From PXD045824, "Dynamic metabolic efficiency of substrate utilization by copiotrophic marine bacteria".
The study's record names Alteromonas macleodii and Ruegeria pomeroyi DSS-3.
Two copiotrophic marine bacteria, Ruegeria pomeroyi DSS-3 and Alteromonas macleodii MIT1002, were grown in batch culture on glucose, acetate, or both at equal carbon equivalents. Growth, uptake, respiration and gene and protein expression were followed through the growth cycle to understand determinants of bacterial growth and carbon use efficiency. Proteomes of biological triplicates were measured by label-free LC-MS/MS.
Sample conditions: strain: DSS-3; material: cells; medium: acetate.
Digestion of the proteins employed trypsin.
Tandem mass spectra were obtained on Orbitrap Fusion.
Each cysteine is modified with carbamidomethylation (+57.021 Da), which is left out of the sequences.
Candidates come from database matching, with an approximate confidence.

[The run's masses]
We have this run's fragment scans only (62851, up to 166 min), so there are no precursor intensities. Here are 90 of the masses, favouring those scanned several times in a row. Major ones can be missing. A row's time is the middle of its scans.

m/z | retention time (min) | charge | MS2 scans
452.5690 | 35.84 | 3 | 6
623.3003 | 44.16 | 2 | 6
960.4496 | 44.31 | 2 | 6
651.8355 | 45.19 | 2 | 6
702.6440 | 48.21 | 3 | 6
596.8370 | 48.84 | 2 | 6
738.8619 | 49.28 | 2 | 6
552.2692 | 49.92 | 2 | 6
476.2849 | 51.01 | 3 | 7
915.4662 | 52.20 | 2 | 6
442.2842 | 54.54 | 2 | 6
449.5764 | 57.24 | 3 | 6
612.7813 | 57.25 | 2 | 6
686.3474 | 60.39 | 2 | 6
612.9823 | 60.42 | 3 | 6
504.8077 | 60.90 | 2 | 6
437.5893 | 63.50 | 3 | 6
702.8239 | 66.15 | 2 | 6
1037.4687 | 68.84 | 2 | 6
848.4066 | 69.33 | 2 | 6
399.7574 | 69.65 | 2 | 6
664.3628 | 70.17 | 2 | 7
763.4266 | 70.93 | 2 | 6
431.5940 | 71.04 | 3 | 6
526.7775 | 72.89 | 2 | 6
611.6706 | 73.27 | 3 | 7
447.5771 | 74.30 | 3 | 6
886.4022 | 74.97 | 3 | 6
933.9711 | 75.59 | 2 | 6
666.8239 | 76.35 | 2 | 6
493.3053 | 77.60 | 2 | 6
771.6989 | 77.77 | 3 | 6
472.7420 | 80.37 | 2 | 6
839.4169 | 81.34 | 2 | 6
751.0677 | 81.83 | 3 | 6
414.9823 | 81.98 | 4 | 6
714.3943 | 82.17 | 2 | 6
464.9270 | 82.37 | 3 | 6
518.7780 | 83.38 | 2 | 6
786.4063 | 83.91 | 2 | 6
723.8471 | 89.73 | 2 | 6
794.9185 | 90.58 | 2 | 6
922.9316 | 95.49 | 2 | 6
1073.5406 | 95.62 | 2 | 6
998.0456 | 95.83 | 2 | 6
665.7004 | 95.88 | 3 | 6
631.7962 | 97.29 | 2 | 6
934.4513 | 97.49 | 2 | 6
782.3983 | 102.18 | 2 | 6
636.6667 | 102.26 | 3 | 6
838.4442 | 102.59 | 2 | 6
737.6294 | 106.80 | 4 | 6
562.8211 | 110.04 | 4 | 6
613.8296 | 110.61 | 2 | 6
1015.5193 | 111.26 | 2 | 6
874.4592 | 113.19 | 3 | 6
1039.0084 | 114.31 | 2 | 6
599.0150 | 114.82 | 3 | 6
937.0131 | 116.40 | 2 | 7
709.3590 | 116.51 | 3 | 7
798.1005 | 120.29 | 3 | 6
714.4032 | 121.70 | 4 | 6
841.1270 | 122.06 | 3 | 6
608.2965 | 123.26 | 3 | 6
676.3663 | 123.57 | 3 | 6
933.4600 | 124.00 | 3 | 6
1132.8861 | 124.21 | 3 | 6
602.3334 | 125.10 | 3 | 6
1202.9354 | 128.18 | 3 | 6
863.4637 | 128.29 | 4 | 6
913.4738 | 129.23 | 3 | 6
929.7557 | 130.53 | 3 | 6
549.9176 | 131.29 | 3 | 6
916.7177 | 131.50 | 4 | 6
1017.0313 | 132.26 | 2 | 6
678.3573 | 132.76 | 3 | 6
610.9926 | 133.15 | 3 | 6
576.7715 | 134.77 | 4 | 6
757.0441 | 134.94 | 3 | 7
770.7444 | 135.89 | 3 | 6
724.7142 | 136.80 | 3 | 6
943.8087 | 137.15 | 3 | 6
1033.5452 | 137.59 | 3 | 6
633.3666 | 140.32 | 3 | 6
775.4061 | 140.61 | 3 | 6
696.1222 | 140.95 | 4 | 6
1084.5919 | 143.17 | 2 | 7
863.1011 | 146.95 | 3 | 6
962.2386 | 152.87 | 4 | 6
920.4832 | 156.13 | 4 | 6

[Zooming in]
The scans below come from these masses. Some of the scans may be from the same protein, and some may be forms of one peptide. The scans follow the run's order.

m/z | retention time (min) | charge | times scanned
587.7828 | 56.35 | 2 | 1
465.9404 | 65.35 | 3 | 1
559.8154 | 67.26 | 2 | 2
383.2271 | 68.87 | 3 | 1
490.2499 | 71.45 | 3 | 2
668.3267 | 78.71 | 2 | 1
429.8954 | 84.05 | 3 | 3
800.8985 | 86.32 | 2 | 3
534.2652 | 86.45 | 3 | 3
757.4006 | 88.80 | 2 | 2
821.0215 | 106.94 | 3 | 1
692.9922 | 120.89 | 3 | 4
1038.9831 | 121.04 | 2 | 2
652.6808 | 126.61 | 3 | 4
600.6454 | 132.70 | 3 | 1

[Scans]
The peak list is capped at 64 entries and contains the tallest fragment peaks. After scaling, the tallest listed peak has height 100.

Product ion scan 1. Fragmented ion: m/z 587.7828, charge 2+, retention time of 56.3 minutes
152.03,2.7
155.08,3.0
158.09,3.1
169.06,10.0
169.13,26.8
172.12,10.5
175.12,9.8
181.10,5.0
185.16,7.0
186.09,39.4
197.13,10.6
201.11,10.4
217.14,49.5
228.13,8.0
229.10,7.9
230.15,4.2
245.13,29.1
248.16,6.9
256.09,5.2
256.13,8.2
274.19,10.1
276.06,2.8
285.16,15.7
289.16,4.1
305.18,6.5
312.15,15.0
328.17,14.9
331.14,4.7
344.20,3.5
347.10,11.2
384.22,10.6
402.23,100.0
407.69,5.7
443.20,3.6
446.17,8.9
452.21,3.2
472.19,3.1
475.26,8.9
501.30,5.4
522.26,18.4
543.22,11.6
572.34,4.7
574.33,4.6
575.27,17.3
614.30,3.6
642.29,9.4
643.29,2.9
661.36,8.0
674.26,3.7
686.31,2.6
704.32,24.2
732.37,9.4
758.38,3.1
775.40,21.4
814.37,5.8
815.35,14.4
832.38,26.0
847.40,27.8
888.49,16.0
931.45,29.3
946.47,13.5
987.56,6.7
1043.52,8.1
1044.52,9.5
Best candidate: MPVDCAVPGTK
Confidence in the match: secure
Fragment matches:
m/z 201.11: a2
m/z 229.10: b2
m/z 230.15: y2-H2O
m/z 248.16: y2
m/z 256.13: internal PGT
m/z 305.18: y3
m/z 312.15: internal PVD
m/z 328.17: b3
m/z 331.14: internal CAV
m/z 347.10: internal DCA
m/z 384.22: y4-H2O
m/z 402.23: y4
m/z 443.20: b4
m/z 446.17: internal VDCA
m/z 472.19: internal PVDC
m/z 501.30: y5
m/z 522.26: y10^2
m/z 543.22: internal PVDCA
m/z 572.34: y6
m/z 642.29: internal PVDCAV
m/z 674.26: b6
m/z 732.37: y7
m/z 847.40: y8
m/z 946.47: y9
m/z 1043.52: y10
Likely co-fragmented peptide: MLVQEGDEVR (2+), giving y1 175.12, b2 245.13, y2 274.19, b3 344.20, y5 575.27, y6 704.32, y7 832.38, y8 931.45, y9 1044.52

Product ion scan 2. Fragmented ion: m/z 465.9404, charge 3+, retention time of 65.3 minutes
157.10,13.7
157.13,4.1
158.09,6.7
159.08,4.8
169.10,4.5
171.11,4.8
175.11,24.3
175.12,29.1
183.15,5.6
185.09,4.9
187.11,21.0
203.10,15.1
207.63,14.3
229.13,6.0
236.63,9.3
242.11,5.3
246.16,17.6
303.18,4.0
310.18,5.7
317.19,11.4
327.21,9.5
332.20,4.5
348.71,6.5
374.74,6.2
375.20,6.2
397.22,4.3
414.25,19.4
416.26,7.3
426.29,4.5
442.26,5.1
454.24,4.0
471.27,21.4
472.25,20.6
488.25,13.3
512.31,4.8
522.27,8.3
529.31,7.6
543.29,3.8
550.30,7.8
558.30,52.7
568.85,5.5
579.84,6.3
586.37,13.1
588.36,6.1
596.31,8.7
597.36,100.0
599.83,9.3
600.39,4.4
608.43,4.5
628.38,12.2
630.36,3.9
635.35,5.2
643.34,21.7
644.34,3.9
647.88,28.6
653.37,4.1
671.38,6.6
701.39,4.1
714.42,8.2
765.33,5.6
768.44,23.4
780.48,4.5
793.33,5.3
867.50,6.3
Best candidate: TTGIRVPLSGPAAR
Confidence in the match: secure
Fragment matches:
m/z 158.09: y1-NH3
m/z 159.08: internal TG
m/z 169.10: internal PA
m/z 171.11: internal GI
m/z 175.11: a2
m/z 175.12: y1
m/z 185.09: b2-H2O
m/z 203.10: b2
m/z 207.63: y4^2
m/z 229.13: y2-NH3
m/z 242.11: b3-H2O
m/z 246.16: y2
m/z 317.19: y3
m/z 327.21: internal GIR
m/z 397.22: y4-NH3
m/z 414.25: y4
m/z 426.29: internal GIRV
m/z 454.24: y5-NH3
m/z 471.27: y5
m/z 512.31: y10^2
m/z 529.31: b5
m/z 558.30: y6
m/z 568.85: y11^2
m/z 588.36: y12-H2O^2
m/z 597.36: y12^2
m/z 628.38: b6
m/z 647.88: y13^2
m/z 653.37: y7-H2O
m/z 671.38: y7
m/z 768.44: y8
m/z 867.50: y9
Likely co-fragmented peptide: ALEHAILTAPEAR (3+), giving y3 375.20, y4 472.25, b5 522.27, y5 543.29, b6 635.35, y6 644.34

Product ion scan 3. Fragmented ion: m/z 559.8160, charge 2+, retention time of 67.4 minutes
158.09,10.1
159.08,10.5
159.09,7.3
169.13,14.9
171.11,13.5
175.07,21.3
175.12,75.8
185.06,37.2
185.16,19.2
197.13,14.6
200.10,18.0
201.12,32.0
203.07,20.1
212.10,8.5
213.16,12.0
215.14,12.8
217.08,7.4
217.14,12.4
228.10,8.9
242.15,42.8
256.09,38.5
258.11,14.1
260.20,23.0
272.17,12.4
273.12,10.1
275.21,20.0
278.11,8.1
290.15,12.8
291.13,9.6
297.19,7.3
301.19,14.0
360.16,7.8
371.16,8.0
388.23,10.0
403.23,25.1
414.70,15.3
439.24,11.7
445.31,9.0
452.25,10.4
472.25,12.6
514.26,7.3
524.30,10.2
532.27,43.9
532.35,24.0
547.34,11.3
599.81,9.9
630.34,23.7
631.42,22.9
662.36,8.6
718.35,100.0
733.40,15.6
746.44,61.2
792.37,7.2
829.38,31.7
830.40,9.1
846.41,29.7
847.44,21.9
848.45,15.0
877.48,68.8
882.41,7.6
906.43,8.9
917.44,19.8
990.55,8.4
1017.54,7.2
Best candidate: AGLMDVSGLKK
Confidence in the match: secure
Fragment matches:
m/z 242.15: b3
m/z 275.21: y2
m/z 360.16: internal LMD
m/z 439.24: y8^2
m/z 445.31: y4
m/z 524.30: y10^2
m/z 532.35: y5
m/z 746.44: y7
m/z 877.48: y8
Likely co-fragmented peptide: DSAQWELDR (2+), giving y1 175.12, b2 203.07, y2 290.15, y3 403.23, y4 532.27, y5 718.35, y6 846.41, y7 917.44

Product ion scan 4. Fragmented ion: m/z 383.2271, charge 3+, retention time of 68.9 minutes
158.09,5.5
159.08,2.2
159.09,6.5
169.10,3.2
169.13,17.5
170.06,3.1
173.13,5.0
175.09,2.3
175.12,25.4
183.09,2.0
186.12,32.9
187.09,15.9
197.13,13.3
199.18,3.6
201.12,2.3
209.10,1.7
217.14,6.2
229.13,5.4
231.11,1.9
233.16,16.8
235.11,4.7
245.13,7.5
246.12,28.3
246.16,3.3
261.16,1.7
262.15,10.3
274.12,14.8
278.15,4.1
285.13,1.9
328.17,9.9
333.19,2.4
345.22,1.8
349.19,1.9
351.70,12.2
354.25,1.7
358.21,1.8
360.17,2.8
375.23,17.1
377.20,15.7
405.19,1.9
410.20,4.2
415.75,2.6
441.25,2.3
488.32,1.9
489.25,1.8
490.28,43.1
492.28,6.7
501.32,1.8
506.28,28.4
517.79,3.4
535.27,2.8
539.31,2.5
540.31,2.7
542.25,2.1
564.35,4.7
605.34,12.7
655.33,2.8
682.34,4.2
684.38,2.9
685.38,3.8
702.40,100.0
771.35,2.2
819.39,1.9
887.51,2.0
Best candidate: LFGKPVMISR
Confidence in the match: secure
Fragment matches:
m/z 158.09: y1-NH3
m/z 169.13: internal PV-CO
m/z 173.13: internal IS-CO
m/z 175.12: y1
m/z 186.12: internal GK
m/z 197.13: internal PV
m/z 201.12: internal IS
m/z 231.11: internal VM
m/z 233.16: a2
m/z 245.13: y2-NH3
m/z 261.16: b2
m/z 262.15: y2
m/z 328.17: internal PVM
m/z 333.19: internal FGK
m/z 351.70: y6^2
m/z 358.21: y3-NH3
m/z 375.23: y3
m/z 415.75: y7^2
m/z 441.25: internal PVMI
m/z 489.25: y4-NH3
m/z 506.28: y4
m/z 517.79: y9^2
m/z 605.34: y5
m/z 684.38: y6-H2O
m/z 685.38: y6-NH3
m/z 702.40: y6
m/z 887.51: y8

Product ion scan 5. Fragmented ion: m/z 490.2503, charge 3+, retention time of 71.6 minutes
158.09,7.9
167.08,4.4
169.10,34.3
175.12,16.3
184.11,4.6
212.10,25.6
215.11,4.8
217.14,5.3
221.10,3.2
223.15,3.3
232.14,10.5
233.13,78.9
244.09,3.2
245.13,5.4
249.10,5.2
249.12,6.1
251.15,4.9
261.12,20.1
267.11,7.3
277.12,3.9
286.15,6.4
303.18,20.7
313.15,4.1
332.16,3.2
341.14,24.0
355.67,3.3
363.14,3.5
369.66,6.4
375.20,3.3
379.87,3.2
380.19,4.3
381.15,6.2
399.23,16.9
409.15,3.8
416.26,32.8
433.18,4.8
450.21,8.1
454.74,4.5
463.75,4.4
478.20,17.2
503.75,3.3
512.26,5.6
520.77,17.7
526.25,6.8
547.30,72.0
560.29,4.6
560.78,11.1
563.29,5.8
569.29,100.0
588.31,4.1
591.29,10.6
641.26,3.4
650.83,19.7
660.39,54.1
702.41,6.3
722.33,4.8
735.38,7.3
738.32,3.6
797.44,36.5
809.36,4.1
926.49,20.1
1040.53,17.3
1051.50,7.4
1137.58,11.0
Best candidate: APYPNEHLMLAGR
Confidence in the match: secure
Fragment matches:
m/z 158.09: y1-NH3
m/z 169.10: b2
m/z 175.12: y1
m/z 184.11: internal PN-CO
m/z 212.10: internal PN
m/z 215.11: y2-NH3
m/z 217.14: internal LM-CO
m/z 223.15: internal HL-CO
m/z 232.14: y2
m/z 233.13: internal PY-CO
m/z 244.09: internal NE
m/z 245.13: internal LM
m/z 249.10: internal EH-H2O
m/z 251.15: internal HL
m/z 261.12: internal PY
m/z 267.11: internal EH
m/z 286.15: y3-NH3
m/z 303.18: y3
m/z 332.16: b3
m/z 341.14: internal PNE
m/z 363.14: internal NEH-H2O
m/z 379.87: y10^3
m/z 380.19: internal EHL
m/z 381.15: internal NEH
m/z 399.23: y7^2
m/z 416.26: y4
m/z 454.74: y8-H2O^2
m/z 463.75: y8^2
m/z 478.20: internal PNEH
m/z 512.26: y9-NH3^2
m/z 520.77: y9^2
m/z 547.30: y5
m/z 560.29: y10-H2O^2
m/z 560.78: y10-NH3^2
m/z 569.29: y10^2
m/z 591.29: internal PNEHL
m/z 650.83: y11^2
m/z 660.39: y6
m/z 722.33: internal PNEHLM
m/z 738.32: internal PYPNEH
m/z 797.44: y7
m/z 809.36: b7
m/z 926.49: y8
m/z 1040.53: y9
m/z 1137.58: y10

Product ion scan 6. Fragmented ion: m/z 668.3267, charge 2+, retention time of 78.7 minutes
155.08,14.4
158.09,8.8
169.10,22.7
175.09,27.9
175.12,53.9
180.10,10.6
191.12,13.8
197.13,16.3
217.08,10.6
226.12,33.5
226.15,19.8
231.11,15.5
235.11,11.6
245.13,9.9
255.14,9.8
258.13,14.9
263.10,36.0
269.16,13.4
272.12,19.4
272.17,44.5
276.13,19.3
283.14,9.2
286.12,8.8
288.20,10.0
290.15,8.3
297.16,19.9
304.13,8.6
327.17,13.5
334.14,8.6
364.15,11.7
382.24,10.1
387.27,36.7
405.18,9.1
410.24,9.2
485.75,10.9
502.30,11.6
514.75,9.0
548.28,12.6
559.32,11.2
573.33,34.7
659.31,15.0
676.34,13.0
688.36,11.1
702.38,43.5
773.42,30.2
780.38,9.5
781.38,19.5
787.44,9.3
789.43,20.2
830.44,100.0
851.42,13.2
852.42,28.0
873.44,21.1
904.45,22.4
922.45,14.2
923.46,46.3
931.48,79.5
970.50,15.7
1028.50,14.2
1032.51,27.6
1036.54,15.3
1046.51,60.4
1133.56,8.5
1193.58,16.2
Best candidate: AAFDTGAEADLVR
Confidence in the match: secure
Fragment matches:
m/z 158.09: y1-NH3
m/z 175.12: y1
m/z 272.12: internal AEA
m/z 290.15: b3
m/z 334.14: internal AFD
m/z 364.15: internal FDT
m/z 387.27: y3
m/z 405.18: b4
m/z 502.30: y4
m/z 514.75: y10-H2O^2
m/z 573.33: y5
m/z 702.38: y6
m/z 773.42: y7
m/z 830.44: y8
m/z 931.48: y9
m/z 1028.50: y10-H2O
m/z 1046.51: y10
m/z 1193.58: y11

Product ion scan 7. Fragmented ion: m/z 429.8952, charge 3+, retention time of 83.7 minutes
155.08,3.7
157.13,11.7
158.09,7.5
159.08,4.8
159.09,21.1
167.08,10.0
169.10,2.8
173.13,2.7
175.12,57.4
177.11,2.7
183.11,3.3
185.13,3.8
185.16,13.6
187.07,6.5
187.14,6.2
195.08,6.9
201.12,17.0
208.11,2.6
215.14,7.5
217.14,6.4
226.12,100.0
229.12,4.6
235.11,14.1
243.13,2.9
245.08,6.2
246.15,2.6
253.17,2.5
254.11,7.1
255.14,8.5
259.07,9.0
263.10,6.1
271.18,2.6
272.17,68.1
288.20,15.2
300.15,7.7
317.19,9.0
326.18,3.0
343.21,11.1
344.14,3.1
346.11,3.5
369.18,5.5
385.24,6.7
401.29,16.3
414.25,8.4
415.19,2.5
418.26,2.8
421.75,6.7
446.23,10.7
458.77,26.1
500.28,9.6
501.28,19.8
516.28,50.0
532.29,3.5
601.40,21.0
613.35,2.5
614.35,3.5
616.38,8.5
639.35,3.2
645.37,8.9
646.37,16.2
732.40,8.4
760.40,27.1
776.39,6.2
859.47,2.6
Best candidate: LADEVFYFKR
Confidence in the match: secure
Fragment matches:
m/z 157.13: a2
m/z 158.09: y1-NH3
m/z 175.12: y1
m/z 185.13: b2
m/z 300.15: b3
m/z 613.35: y4
m/z 760.40: y5
m/z 859.47: y6

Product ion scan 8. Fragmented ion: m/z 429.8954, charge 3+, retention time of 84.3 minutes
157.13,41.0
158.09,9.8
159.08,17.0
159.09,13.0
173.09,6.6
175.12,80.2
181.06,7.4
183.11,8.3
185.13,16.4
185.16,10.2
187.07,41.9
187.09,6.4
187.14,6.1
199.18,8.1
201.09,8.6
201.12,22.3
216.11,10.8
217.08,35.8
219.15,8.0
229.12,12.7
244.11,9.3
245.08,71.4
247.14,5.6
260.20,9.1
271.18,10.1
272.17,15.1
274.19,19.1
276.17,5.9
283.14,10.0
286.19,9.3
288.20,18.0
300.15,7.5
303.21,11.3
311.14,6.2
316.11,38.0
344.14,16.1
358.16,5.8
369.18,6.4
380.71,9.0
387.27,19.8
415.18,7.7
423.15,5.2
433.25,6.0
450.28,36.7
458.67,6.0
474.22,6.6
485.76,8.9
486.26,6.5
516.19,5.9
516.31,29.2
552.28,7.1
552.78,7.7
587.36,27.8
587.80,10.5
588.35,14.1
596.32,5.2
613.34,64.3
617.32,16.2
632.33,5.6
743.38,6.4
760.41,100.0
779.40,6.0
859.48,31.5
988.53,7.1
The same precursor as scan 7. Shared peaks include that scan's b2, b3, y1, y4, y5 and y6.
Best candidate: LADEVFYFKR
Confidence in the match: secure
Fragment matches:
m/z 157.13: a2
m/z 158.09: y1-NH3
m/z 159.08: internal AD-CO
m/z 175.12: y1
m/z 185.13: b2
m/z 187.07: internal AD
m/z 201.12: internal EV-CO
m/z 217.08: internal DE-CO
m/z 219.15: internal VF-CO
m/z 229.12: internal EV
m/z 245.08: internal DE
m/z 247.14: internal VF
m/z 276.17: internal FK
m/z 283.14: internal FY-CO
m/z 286.19: y2-NH3
m/z 300.15: b3
m/z 303.21: y2
m/z 311.14: internal FY
m/z 316.11: internal ADE
m/z 344.14: internal DEV
m/z 380.71: y5^2
m/z 415.18: internal ADEV
m/z 433.25: y3-NH3
m/z 450.28: y3
m/z 485.76: y7-H2O^2
m/z 486.26: y7-NH3^2
m/z 552.28: y8^2
m/z 552.78: y8^2 M+1
m/z 587.80: y9^2
m/z 596.32: y4-NH3
m/z 613.34: y4
m/z 743.38: y5-NH3
m/z 760.41: y5
m/z 859.48: y6
m/z 988.53: y7

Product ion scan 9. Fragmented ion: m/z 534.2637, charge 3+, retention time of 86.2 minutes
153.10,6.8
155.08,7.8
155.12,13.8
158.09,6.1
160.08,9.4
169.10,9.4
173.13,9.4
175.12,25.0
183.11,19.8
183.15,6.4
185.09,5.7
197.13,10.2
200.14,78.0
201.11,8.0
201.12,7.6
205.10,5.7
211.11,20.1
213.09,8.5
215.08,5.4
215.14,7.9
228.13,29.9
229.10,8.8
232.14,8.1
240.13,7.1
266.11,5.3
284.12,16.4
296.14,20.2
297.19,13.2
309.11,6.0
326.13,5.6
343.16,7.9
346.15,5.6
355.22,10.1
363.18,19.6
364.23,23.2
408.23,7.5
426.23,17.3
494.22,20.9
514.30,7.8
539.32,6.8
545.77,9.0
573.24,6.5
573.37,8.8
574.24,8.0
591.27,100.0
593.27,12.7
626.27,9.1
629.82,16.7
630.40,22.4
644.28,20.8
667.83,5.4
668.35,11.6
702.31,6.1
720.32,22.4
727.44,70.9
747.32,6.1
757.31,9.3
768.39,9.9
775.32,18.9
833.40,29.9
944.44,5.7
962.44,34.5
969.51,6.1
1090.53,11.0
Best candidate: NLDPAKEIEPMMGR
Confidence in the match: secure
Fragment matches:
m/z 158.09: y1-NH3
m/z 169.10: internal PA
m/z 175.12: y1
m/z 185.09: internal DP-CO
m/z 200.14: a2
m/z 201.11: internal PM-CO
m/z 211.11: b2-NH3
m/z 213.09: internal DP
m/z 228.13: b2
m/z 229.10: internal PM
m/z 232.14: y2
m/z 284.12: internal DPA
m/z 296.14: y5^2
m/z 297.19: internal PAK
m/z 326.13: b3-NH3
m/z 343.16: b3
m/z 346.15: y3-NH3
m/z 363.18: y3
m/z 426.23: internal PAKE
m/z 494.22: y4
m/z 539.32: internal PAKEI
m/z 545.77: y9^2
m/z 574.24: y5-NH3
m/z 591.27: y5
m/z 629.82: y11^2
m/z 702.31: y6-H2O
m/z 720.32: y6
m/z 768.39: b7
m/z 833.40: y7
m/z 944.44: y8-H2O
m/z 962.44: y8
m/z 1090.53: y9

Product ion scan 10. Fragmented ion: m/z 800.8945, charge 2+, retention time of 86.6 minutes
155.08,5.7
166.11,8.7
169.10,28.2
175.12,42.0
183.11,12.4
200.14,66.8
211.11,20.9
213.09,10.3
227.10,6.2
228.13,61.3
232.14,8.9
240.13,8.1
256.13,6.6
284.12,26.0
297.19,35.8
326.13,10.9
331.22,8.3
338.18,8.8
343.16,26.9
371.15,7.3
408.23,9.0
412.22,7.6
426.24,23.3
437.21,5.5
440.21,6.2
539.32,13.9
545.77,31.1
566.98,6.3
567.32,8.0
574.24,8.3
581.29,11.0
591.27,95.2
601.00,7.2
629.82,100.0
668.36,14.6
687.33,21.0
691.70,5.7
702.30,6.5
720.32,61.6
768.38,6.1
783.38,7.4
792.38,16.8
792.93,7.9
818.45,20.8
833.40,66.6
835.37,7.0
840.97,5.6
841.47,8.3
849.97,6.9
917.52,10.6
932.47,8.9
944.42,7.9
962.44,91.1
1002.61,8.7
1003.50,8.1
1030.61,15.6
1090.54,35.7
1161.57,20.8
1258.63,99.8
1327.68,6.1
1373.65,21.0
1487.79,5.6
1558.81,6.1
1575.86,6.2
Same neutral mass as scan 9, at another charge and at about the same time. Recurring here: that scan's y2, y5, y6, y7, y8, y9, y9^2 and y11^2.
Best candidate: NLDPAKEIEPMMGR
Confidence in the match: secure
Fragment matches:
m/z 169.10: internal PA
m/z 175.12: y1
m/z 200.14: a2
m/z 211.11: b2-NH3
m/z 213.09: internal DP
m/z 227.10: internal EP
m/z 228.13: b2
m/z 232.14: y2
m/z 284.12: internal DPA
m/z 297.19: internal PAK
m/z 326.13: b3-NH3
m/z 343.16: b3
m/z 412.22: a4
m/z 426.24: internal PAKE
m/z 440.21: b4
m/z 539.32: internal PAKEI
m/z 545.77: y9^2
m/z 574.24: y5-NH3
m/z 581.29: y10^2
m/z 591.27: y5
m/z 629.82: y11^2
m/z 668.36: internal PAKEIE
m/z 687.33: y12^2
m/z 702.30: y6-H2O
m/z 720.32: y6
m/z 768.38: b7
m/z 792.38: parent-NH3^2
m/z 833.40: y7
m/z 944.42: y8-H2O
m/z 962.44: y8
m/z 1090.54: y9
m/z 1161.57: y10
m/z 1258.63: y11
m/z 1373.65: y12

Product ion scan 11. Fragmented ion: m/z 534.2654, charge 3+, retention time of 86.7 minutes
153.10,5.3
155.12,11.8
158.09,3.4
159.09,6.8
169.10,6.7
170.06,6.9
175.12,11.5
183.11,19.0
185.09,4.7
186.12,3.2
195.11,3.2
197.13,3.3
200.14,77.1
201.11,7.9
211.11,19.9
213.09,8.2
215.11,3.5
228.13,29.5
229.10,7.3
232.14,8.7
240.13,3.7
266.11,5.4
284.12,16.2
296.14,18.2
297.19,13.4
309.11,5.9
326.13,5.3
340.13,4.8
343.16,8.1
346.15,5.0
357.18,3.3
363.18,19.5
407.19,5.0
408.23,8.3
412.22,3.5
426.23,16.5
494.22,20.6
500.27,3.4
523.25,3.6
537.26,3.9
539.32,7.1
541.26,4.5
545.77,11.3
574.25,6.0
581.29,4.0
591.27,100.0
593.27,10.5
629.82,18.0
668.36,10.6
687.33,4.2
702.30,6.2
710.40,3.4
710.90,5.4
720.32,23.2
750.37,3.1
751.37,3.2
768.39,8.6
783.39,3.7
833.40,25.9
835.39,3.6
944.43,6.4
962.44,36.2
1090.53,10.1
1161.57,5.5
Same neutral mass as scan 10, at another charge and at about the same time. The peaks in common include scan 10's y7, y8, y9, y9^2, y10, y10^2, y11^2 and y12^2.
Best candidate: NLDPAKEIEPMMGR
Confidence in the match: secure
Fragment matches:
m/z 158.09: y1-NH3
m/z 169.10: internal PA
m/z 175.12: y1
m/z 185.09: internal DP-CO
m/z 200.14: a2
m/z 201.11: internal PM-CO
m/z 211.11: b2-NH3
m/z 213.09: internal DP
m/z 215.11: y2-NH3
m/z 228.13: b2
m/z 229.10: internal PM
m/z 232.14: y2
m/z 284.12: internal DPA
m/z 296.14: y5^2
m/z 297.19: internal PAK
m/z 326.13: b3-NH3
m/z 343.16: b3
m/z 346.15: y3-NH3
m/z 363.18: y3
m/z 412.22: internal DPAK
m/z 426.23: internal PAKE
m/z 494.22: y4
m/z 500.27: internal KEIE
m/z 537.26: y9-NH3^2
m/z 539.32: internal PAKEI
m/z 545.77: y9^2
m/z 574.25: y5-NH3
m/z 581.29: y10^2
m/z 591.27: y5
m/z 629.82: y11^2
m/z 668.36: internal PAKEIE
m/z 687.33: y12^2
m/z 702.30: y6-H2O
m/z 720.32: y6
m/z 750.37: b7-H2O
m/z 768.39: b7
m/z 833.40: y7
m/z 944.43: y8-H2O
m/z 962.44: y8
m/z 1090.53: y9
m/z 1161.57: y10

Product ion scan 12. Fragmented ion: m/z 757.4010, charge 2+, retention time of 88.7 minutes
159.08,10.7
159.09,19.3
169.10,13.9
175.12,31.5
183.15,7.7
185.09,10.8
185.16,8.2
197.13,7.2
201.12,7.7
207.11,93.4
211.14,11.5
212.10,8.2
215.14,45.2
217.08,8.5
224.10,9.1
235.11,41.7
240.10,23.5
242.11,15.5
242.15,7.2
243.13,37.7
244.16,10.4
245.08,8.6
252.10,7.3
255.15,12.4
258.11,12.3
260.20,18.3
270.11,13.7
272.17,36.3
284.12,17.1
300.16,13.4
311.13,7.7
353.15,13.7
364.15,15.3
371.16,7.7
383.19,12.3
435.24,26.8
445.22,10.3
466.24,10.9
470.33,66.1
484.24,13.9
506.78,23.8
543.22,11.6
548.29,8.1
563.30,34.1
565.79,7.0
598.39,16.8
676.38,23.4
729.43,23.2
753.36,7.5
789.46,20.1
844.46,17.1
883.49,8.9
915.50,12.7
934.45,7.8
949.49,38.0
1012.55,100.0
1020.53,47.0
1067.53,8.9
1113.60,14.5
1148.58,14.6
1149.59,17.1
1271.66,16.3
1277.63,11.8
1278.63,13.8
Best candidate: LEGTTPADMGAPLLK
Confidence in the match: secure
Fragment matches:
m/z 215.14: a2
m/z 243.13: b2
m/z 260.20: y2
m/z 284.12: internal PAD
m/z 300.16: b3
m/z 383.19: b4-H2O
m/z 470.33: y4
m/z 484.24: b5-H2O
m/z 506.78: y10^2
m/z 543.22: internal PADMGA
m/z 548.29: y11-H2O^2
m/z 598.39: y6
m/z 729.43: y7
m/z 844.46: y8
m/z 915.50: y9
m/z 1012.55: y10
m/z 1113.60: y11
m/z 1271.66: y13
Likely co-fragmented peptide: SFEQACLIQYPR (2+), giving y1 175.12, b2 235.11, y2 272.17, b3 364.15, y3 435.24, y4 563.30, y5 676.38, y6 789.46, y7 949.49, y8 1020.53, y10 1277.63

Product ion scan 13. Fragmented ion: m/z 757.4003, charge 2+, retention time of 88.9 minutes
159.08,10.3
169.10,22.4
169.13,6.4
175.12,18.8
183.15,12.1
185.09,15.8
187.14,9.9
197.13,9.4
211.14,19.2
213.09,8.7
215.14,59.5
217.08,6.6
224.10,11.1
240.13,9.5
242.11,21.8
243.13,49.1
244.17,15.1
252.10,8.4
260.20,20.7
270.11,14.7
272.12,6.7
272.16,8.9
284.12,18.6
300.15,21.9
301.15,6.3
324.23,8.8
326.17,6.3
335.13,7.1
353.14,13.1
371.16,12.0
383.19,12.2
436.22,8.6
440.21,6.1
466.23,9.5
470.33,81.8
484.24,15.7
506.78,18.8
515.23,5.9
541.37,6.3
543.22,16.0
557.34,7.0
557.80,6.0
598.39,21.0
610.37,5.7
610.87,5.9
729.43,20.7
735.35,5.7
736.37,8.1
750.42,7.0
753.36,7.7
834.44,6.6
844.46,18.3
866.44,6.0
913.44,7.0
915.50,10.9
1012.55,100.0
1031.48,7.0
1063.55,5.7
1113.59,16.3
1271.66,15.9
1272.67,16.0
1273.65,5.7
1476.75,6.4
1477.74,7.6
The same precursor as scan 12 and at about the same time. Recurring here: that scan's y6, y7, y8, y9, y10, y10^2, y11 and y13.
Best candidate: LEGTTPADMGAPLLK
Confidence in the match: secure
Fragment matches:
m/z 159.08: internal GT
m/z 169.10: internal PA
m/z 183.15: internal PL-CO
m/z 211.14: internal PL
m/z 215.14: a2
m/z 243.13: b2
m/z 260.20: y2
m/z 272.16: a3
m/z 284.12: internal PAD
m/z 300.15: b3
m/z 324.23: internal PLL
m/z 383.19: b4-H2O
m/z 470.33: y4
m/z 484.24: b5-H2O
m/z 506.78: y10^2
m/z 541.37: y5
m/z 543.22: internal PADMGA
m/z 598.39: y6
m/z 729.43: y7
m/z 844.46: y8
m/z 915.50: y9
m/z 1012.55: y10
m/z 1113.59: y11
m/z 1271.66: y13
m/z 1272.67: y13 M+1

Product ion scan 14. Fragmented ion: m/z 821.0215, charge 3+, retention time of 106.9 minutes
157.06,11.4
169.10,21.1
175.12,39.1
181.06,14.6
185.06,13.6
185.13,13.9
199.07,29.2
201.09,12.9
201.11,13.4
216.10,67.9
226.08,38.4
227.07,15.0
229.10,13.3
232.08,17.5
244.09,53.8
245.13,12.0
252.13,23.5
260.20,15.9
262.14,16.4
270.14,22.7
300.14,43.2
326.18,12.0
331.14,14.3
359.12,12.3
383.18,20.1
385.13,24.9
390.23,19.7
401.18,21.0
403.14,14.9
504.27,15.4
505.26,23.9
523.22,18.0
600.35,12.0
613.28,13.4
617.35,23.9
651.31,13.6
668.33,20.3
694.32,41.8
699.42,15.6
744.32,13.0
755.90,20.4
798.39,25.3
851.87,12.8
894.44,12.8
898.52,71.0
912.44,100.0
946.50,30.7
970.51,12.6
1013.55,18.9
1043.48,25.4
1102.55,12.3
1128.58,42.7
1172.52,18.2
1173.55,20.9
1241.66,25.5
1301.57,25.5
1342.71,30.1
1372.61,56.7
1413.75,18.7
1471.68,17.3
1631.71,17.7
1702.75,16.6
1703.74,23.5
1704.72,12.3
Best candidate: NEDGTEIACVAEEMPFYDKDK
Confidence in the match: secure
Fragment matches:
m/z 216.10: a2
m/z 226.08: b2-H2O
m/z 227.07: b2-NH3
m/z 244.09: b2
m/z 262.14: y2
m/z 331.14: internal ACV
m/z 359.12: b3
m/z 390.23: y3
m/z 403.14: internal EDGT
m/z 505.26: y4
m/z 523.22: internal PFYD
m/z 651.31: internal PFYDK
m/z 668.33: y5
m/z 851.87: y14^2
m/z 894.44: y7-H2O
m/z 912.44: y7
m/z 1043.48: y8
m/z 1172.52: y9
m/z 1301.57: y10
m/z 1372.61: y11
m/z 1471.68: y12
m/z 1631.71: y13
m/z 1702.75: y14
Likely co-fragmented peptide: MPATIDDPAILDEIK (2+), giving b2 229.10, y2 260.20, b3 300.14, b4 401.18, y4 504.27, y5 617.35, y8 898.52, y9 1013.55, y10 1128.58, y11 1241.66, y12 1342.71, y13 1413.75

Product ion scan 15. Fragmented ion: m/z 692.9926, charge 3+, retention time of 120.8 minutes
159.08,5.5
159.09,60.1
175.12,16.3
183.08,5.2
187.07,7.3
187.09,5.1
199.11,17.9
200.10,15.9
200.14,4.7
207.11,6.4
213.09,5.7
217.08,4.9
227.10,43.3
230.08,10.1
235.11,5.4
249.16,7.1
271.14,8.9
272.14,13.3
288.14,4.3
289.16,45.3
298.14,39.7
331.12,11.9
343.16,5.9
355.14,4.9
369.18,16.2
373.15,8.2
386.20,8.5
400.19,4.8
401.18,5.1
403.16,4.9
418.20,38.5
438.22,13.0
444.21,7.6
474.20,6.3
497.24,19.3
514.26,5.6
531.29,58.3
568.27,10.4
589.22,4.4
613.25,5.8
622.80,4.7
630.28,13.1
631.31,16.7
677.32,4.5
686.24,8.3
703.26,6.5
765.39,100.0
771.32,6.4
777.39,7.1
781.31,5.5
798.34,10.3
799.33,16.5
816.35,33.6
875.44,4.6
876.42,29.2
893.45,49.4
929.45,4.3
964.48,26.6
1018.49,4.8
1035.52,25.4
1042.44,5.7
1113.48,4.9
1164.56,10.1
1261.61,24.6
Best candidate: ADWTDNLPEAAQAYLENR
Confidence in the match: secure
Fragment matches:
m/z 159.08: a2
m/z 159.09: immonium W
m/z 175.12: y1
m/z 187.07: b2
m/z 199.11: internal PE-CO
m/z 200.10: internal AQ
m/z 207.11: internal AY-CO
m/z 217.08: internal TD
m/z 227.10: internal PE
m/z 230.08: internal DN
m/z 235.11: internal AY
m/z 271.14: internal AAQ
m/z 272.14: y2-NH3
m/z 288.14: internal WT
m/z 289.16: y2
m/z 298.14: internal PEA
m/z 331.12: internal TDN
m/z 343.16: internal DNL
m/z 355.14: b3-H2O
m/z 369.18: internal PEAA
m/z 373.15: b3
m/z 400.19: y3-H2O
m/z 401.18: y3-NH3
m/z 403.16: internal DWT
m/z 418.20: y3
m/z 438.22: y7-H2O^2
m/z 444.21: internal TDNL
m/z 474.20: b4
m/z 497.24: internal PEAAQ
m/z 514.26: y4-NH3
m/z 531.29: y4
m/z 568.27: internal PEAAQA
m/z 589.22: b5
m/z 622.80: y11-NH3^2
m/z 631.31: y11^2
m/z 677.32: y5-NH3
m/z 686.24: b6-NH3
m/z 765.39: y6
m/z 798.34: b7-H2O
m/z 799.33: b7-NH3
m/z 816.35: b7
m/z 875.44: y7-H2O
m/z 876.42: y7-NH3
m/z 893.45: y7
m/z 964.48: y8
m/z 1018.49: y9-NH3
m/z 1035.52: y9
m/z 1042.44: b9
m/z 1113.48: b10
m/z 1164.56: y10
m/z 1261.61: y11

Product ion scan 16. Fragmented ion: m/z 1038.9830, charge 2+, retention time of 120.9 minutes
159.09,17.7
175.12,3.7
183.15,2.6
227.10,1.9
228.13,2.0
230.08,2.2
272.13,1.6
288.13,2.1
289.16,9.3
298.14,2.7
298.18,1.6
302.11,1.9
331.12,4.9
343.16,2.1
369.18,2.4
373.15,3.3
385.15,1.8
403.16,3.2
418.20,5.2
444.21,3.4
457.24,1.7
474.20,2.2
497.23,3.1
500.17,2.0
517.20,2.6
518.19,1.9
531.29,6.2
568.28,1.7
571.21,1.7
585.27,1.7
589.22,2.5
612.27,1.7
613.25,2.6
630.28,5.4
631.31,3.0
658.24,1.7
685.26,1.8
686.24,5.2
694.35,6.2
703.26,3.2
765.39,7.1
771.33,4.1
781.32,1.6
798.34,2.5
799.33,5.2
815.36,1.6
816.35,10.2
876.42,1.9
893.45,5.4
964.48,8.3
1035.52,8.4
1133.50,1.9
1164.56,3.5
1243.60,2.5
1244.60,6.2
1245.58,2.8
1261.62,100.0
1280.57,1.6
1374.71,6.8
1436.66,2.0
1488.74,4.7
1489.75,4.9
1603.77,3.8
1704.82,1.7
The same neutral mass as scan 15, in a different charge state and at about the same time. Recurring here: scan 15's y4, y6, y7, y8, y9, y10, y11 and y11^2.
Best candidate: ADWTDNLPEAAQAYLENR
Confidence in the match: secure
Fragment matches:
m/z 159.09: immonium W
m/z 175.12: y1
m/z 227.10: internal PE
m/z 228.13: internal NL
m/z 230.08: internal DN
m/z 272.13: y2-NH3
m/z 288.13: internal WT
m/z 289.16: y2
m/z 298.14: internal PEA
m/z 302.11: internal DW
m/z 331.12: internal TDN
m/z 343.16: internal DNL
m/z 369.18: internal PEAA
m/z 373.15: b3
m/z 385.15: internal DWT-H2O
m/z 403.16: internal DWT
m/z 418.20: y3
m/z 444.21: internal TDNL
m/z 474.20: b4
m/z 497.23: internal PEAAQ
m/z 517.20: internal WTDN
m/z 518.19: internal DWTD
m/z 531.29: y4
m/z 571.21: b5-H2O
m/z 589.22: b5
m/z 631.31: y11^2
m/z 685.26: b6-H2O
m/z 686.24: b6-NH3
m/z 694.35: y5
m/z 765.39: y6
m/z 798.34: b7-H2O
m/z 799.33: b7-NH3
m/z 816.35: b7
m/z 876.42: y7-NH3
m/z 893.45: y7
m/z 964.48: y8
m/z 1035.52: y9
m/z 1164.56: y10
m/z 1243.60: y11-H2O
m/z 1244.60: y11-NH3
m/z 1261.62: y11
m/z 1374.71: y12
m/z 1488.74: y13
m/z 1489.75: y13 M+1
m/z 1603.77: y14
m/z 1704.82: y15

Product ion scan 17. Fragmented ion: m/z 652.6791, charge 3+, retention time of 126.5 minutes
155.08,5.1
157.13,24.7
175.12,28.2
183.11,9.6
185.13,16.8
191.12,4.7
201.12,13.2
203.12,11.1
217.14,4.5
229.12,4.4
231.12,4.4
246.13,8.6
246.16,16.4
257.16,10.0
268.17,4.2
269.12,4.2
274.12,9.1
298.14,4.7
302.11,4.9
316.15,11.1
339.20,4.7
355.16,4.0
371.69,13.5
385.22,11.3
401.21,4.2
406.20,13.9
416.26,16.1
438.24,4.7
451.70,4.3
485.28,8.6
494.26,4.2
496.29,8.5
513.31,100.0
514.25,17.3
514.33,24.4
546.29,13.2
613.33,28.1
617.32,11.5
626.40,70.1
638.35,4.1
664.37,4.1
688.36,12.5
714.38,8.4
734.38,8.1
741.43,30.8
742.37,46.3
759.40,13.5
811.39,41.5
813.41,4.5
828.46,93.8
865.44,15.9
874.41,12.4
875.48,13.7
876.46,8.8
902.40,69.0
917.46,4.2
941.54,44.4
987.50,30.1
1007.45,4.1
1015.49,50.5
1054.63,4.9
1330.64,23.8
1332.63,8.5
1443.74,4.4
Best candidate: RLDEVECIISDLPGIAR
Confidence in the match: secure
Fragment matches:
m/z 155.08: internal PG
m/z 175.12: y1
m/z 183.11: internal IS-H2O
m/z 201.12: internal IS
m/z 229.12: internal LD
m/z 246.13: internal CI-CO
m/z 246.16: y2
m/z 257.16: y5^2
m/z 268.17: internal LPG
m/z 274.12: internal CI
m/z 298.14: internal ISD-H2O
m/z 316.15: internal ISD
m/z 339.20: internal PGIA
m/z 371.69: b6^2
m/z 385.22: b3
m/z 416.26: y4
m/z 451.70: b7^2
m/z 496.29: y5-NH3
m/z 513.31: y5
m/z 613.33: b5
m/z 626.40: y6
m/z 714.38: a6
m/z 741.43: y7
m/z 742.37: b6
m/z 828.46: y8
m/z 874.41: a7
m/z 902.40: b7
m/z 941.54: y9
m/z 987.50: a8
m/z 1015.49: b8
m/z 1054.63: y10
m/z 1330.64: b11
Likely co-fragmented peptide: ALGDVTVLAAGASAAAAGEAAAK (3+), giving b2 185.13, y6 546.29, y7 617.32, y8 688.36, y9 759.40

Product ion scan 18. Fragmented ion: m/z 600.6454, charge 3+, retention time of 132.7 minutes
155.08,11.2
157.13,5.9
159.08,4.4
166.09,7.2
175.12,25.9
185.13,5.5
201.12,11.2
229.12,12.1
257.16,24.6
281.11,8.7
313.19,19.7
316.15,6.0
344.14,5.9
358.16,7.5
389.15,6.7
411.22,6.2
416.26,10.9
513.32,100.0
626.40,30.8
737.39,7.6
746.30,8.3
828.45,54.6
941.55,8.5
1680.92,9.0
Compared with scan 17, the neutral mass is about 156.10 Da lighter. Recurring here: that scan's y1, y4, y5, y5^2, y6, y8 and y9. Moved by the same mass: that scan's b3 to 229.12 (b2 here), b7 to 746.30 (b6 here).
Best candidate: LDEVECIISDLPGIAR
Confidence in the match: secure
Fragment matches:
m/z 155.08: internal PG
m/z 157.13: internal IA-CO
m/z 175.12: y1
m/z 185.13: internal IA
m/z 201.12: a2
m/z 229.12: b2
m/z 257.16: y5^2
m/z 316.15: internal ISD
m/z 344.14: internal DEV
m/z 358.16: b3
m/z 389.15: internal VEC
m/z 416.26: y4
m/z 513.32: y5
m/z 626.40: y6
m/z 746.30: b6
m/z 828.45: y8
m/z 941.55: y9

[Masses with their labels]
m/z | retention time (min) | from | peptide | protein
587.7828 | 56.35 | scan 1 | MPVDCAVPGTK | Aminomethyl transferase family protein (Q5LT35)
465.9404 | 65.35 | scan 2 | TTGIRVPLSGPAAR | Glutamine synthetase family protein (Q5LTW2)
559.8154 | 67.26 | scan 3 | AGLMDVSGLKK | Aminomethyl transferase family protein (Q5LT35)
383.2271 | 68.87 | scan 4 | LFGKPVMISR | Aminomethyl transferase family protein (Q5LT35)
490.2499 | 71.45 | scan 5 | APYPNEHLMLAGR | Acetyltransferase, GNAT family (Q5LV14)
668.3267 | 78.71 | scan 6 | AAFDTGAEADLVR | Acetyltransferase, GNAT family (Q5LV14)
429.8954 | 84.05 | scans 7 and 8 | LADEVFYFKR | Glutamine synthetase family protein (Q5LTW2)
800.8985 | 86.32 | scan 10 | NLDPAKEIEPMMGR | Glutamine synthetase family protein (Q5LTW2)
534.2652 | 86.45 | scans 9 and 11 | NLDPAKEIEPMMGR | Glutamine synthetase family protein (Q5LTW2)
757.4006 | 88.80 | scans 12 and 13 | LEGTTPADMGAPLLK | Aminomethyl transferase family protein (Q5LT35)
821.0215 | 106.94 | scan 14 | NEDGTEIACVAEEMPFYDKDK | Aminomethyl transferase family protein (Q5LT35)
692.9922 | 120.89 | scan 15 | ADWTDNLPEAAQAYLENR | Glutamine synthetase family protein (Q5LTW2)
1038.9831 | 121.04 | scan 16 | ADWTDNLPEAAQAYLENR | Glutamine synthetase family protein (Q5LTW2)
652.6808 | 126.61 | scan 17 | RLDEVECIISDLPGIAR | Glutamine synthetase family protein (Q5LTW2)
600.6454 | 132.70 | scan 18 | LDEVECIISDLPGIAR | Glutamine synthetase family protein (Q5LTW2)

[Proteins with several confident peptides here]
- Scans 1, 3, 4, 12, 13 and 14: 5 peptides of Aminomethyl transferase family protein (SPO1579, Q5LT35). These scans cover residues 51-61, 179-188, 299-313, 339-349 and 354-374 of its 381 residues.
- Scans 2, 7, 8, 9, 10, 11, 15, 16, 17 and 18: 6 peptides of Glutamine synthetase family protein (SPO1300, Q5LTW2). These scans cover residues 2-36, 150-163, 224-233 and 334-347 of its 452 residues.
- Scans 5 and 6: 2 peptides of Acetyltransferase, GNAT family (SPO0888, Q5LV14). These scans cover residues 19-31 and 126-138 of its 156 residues.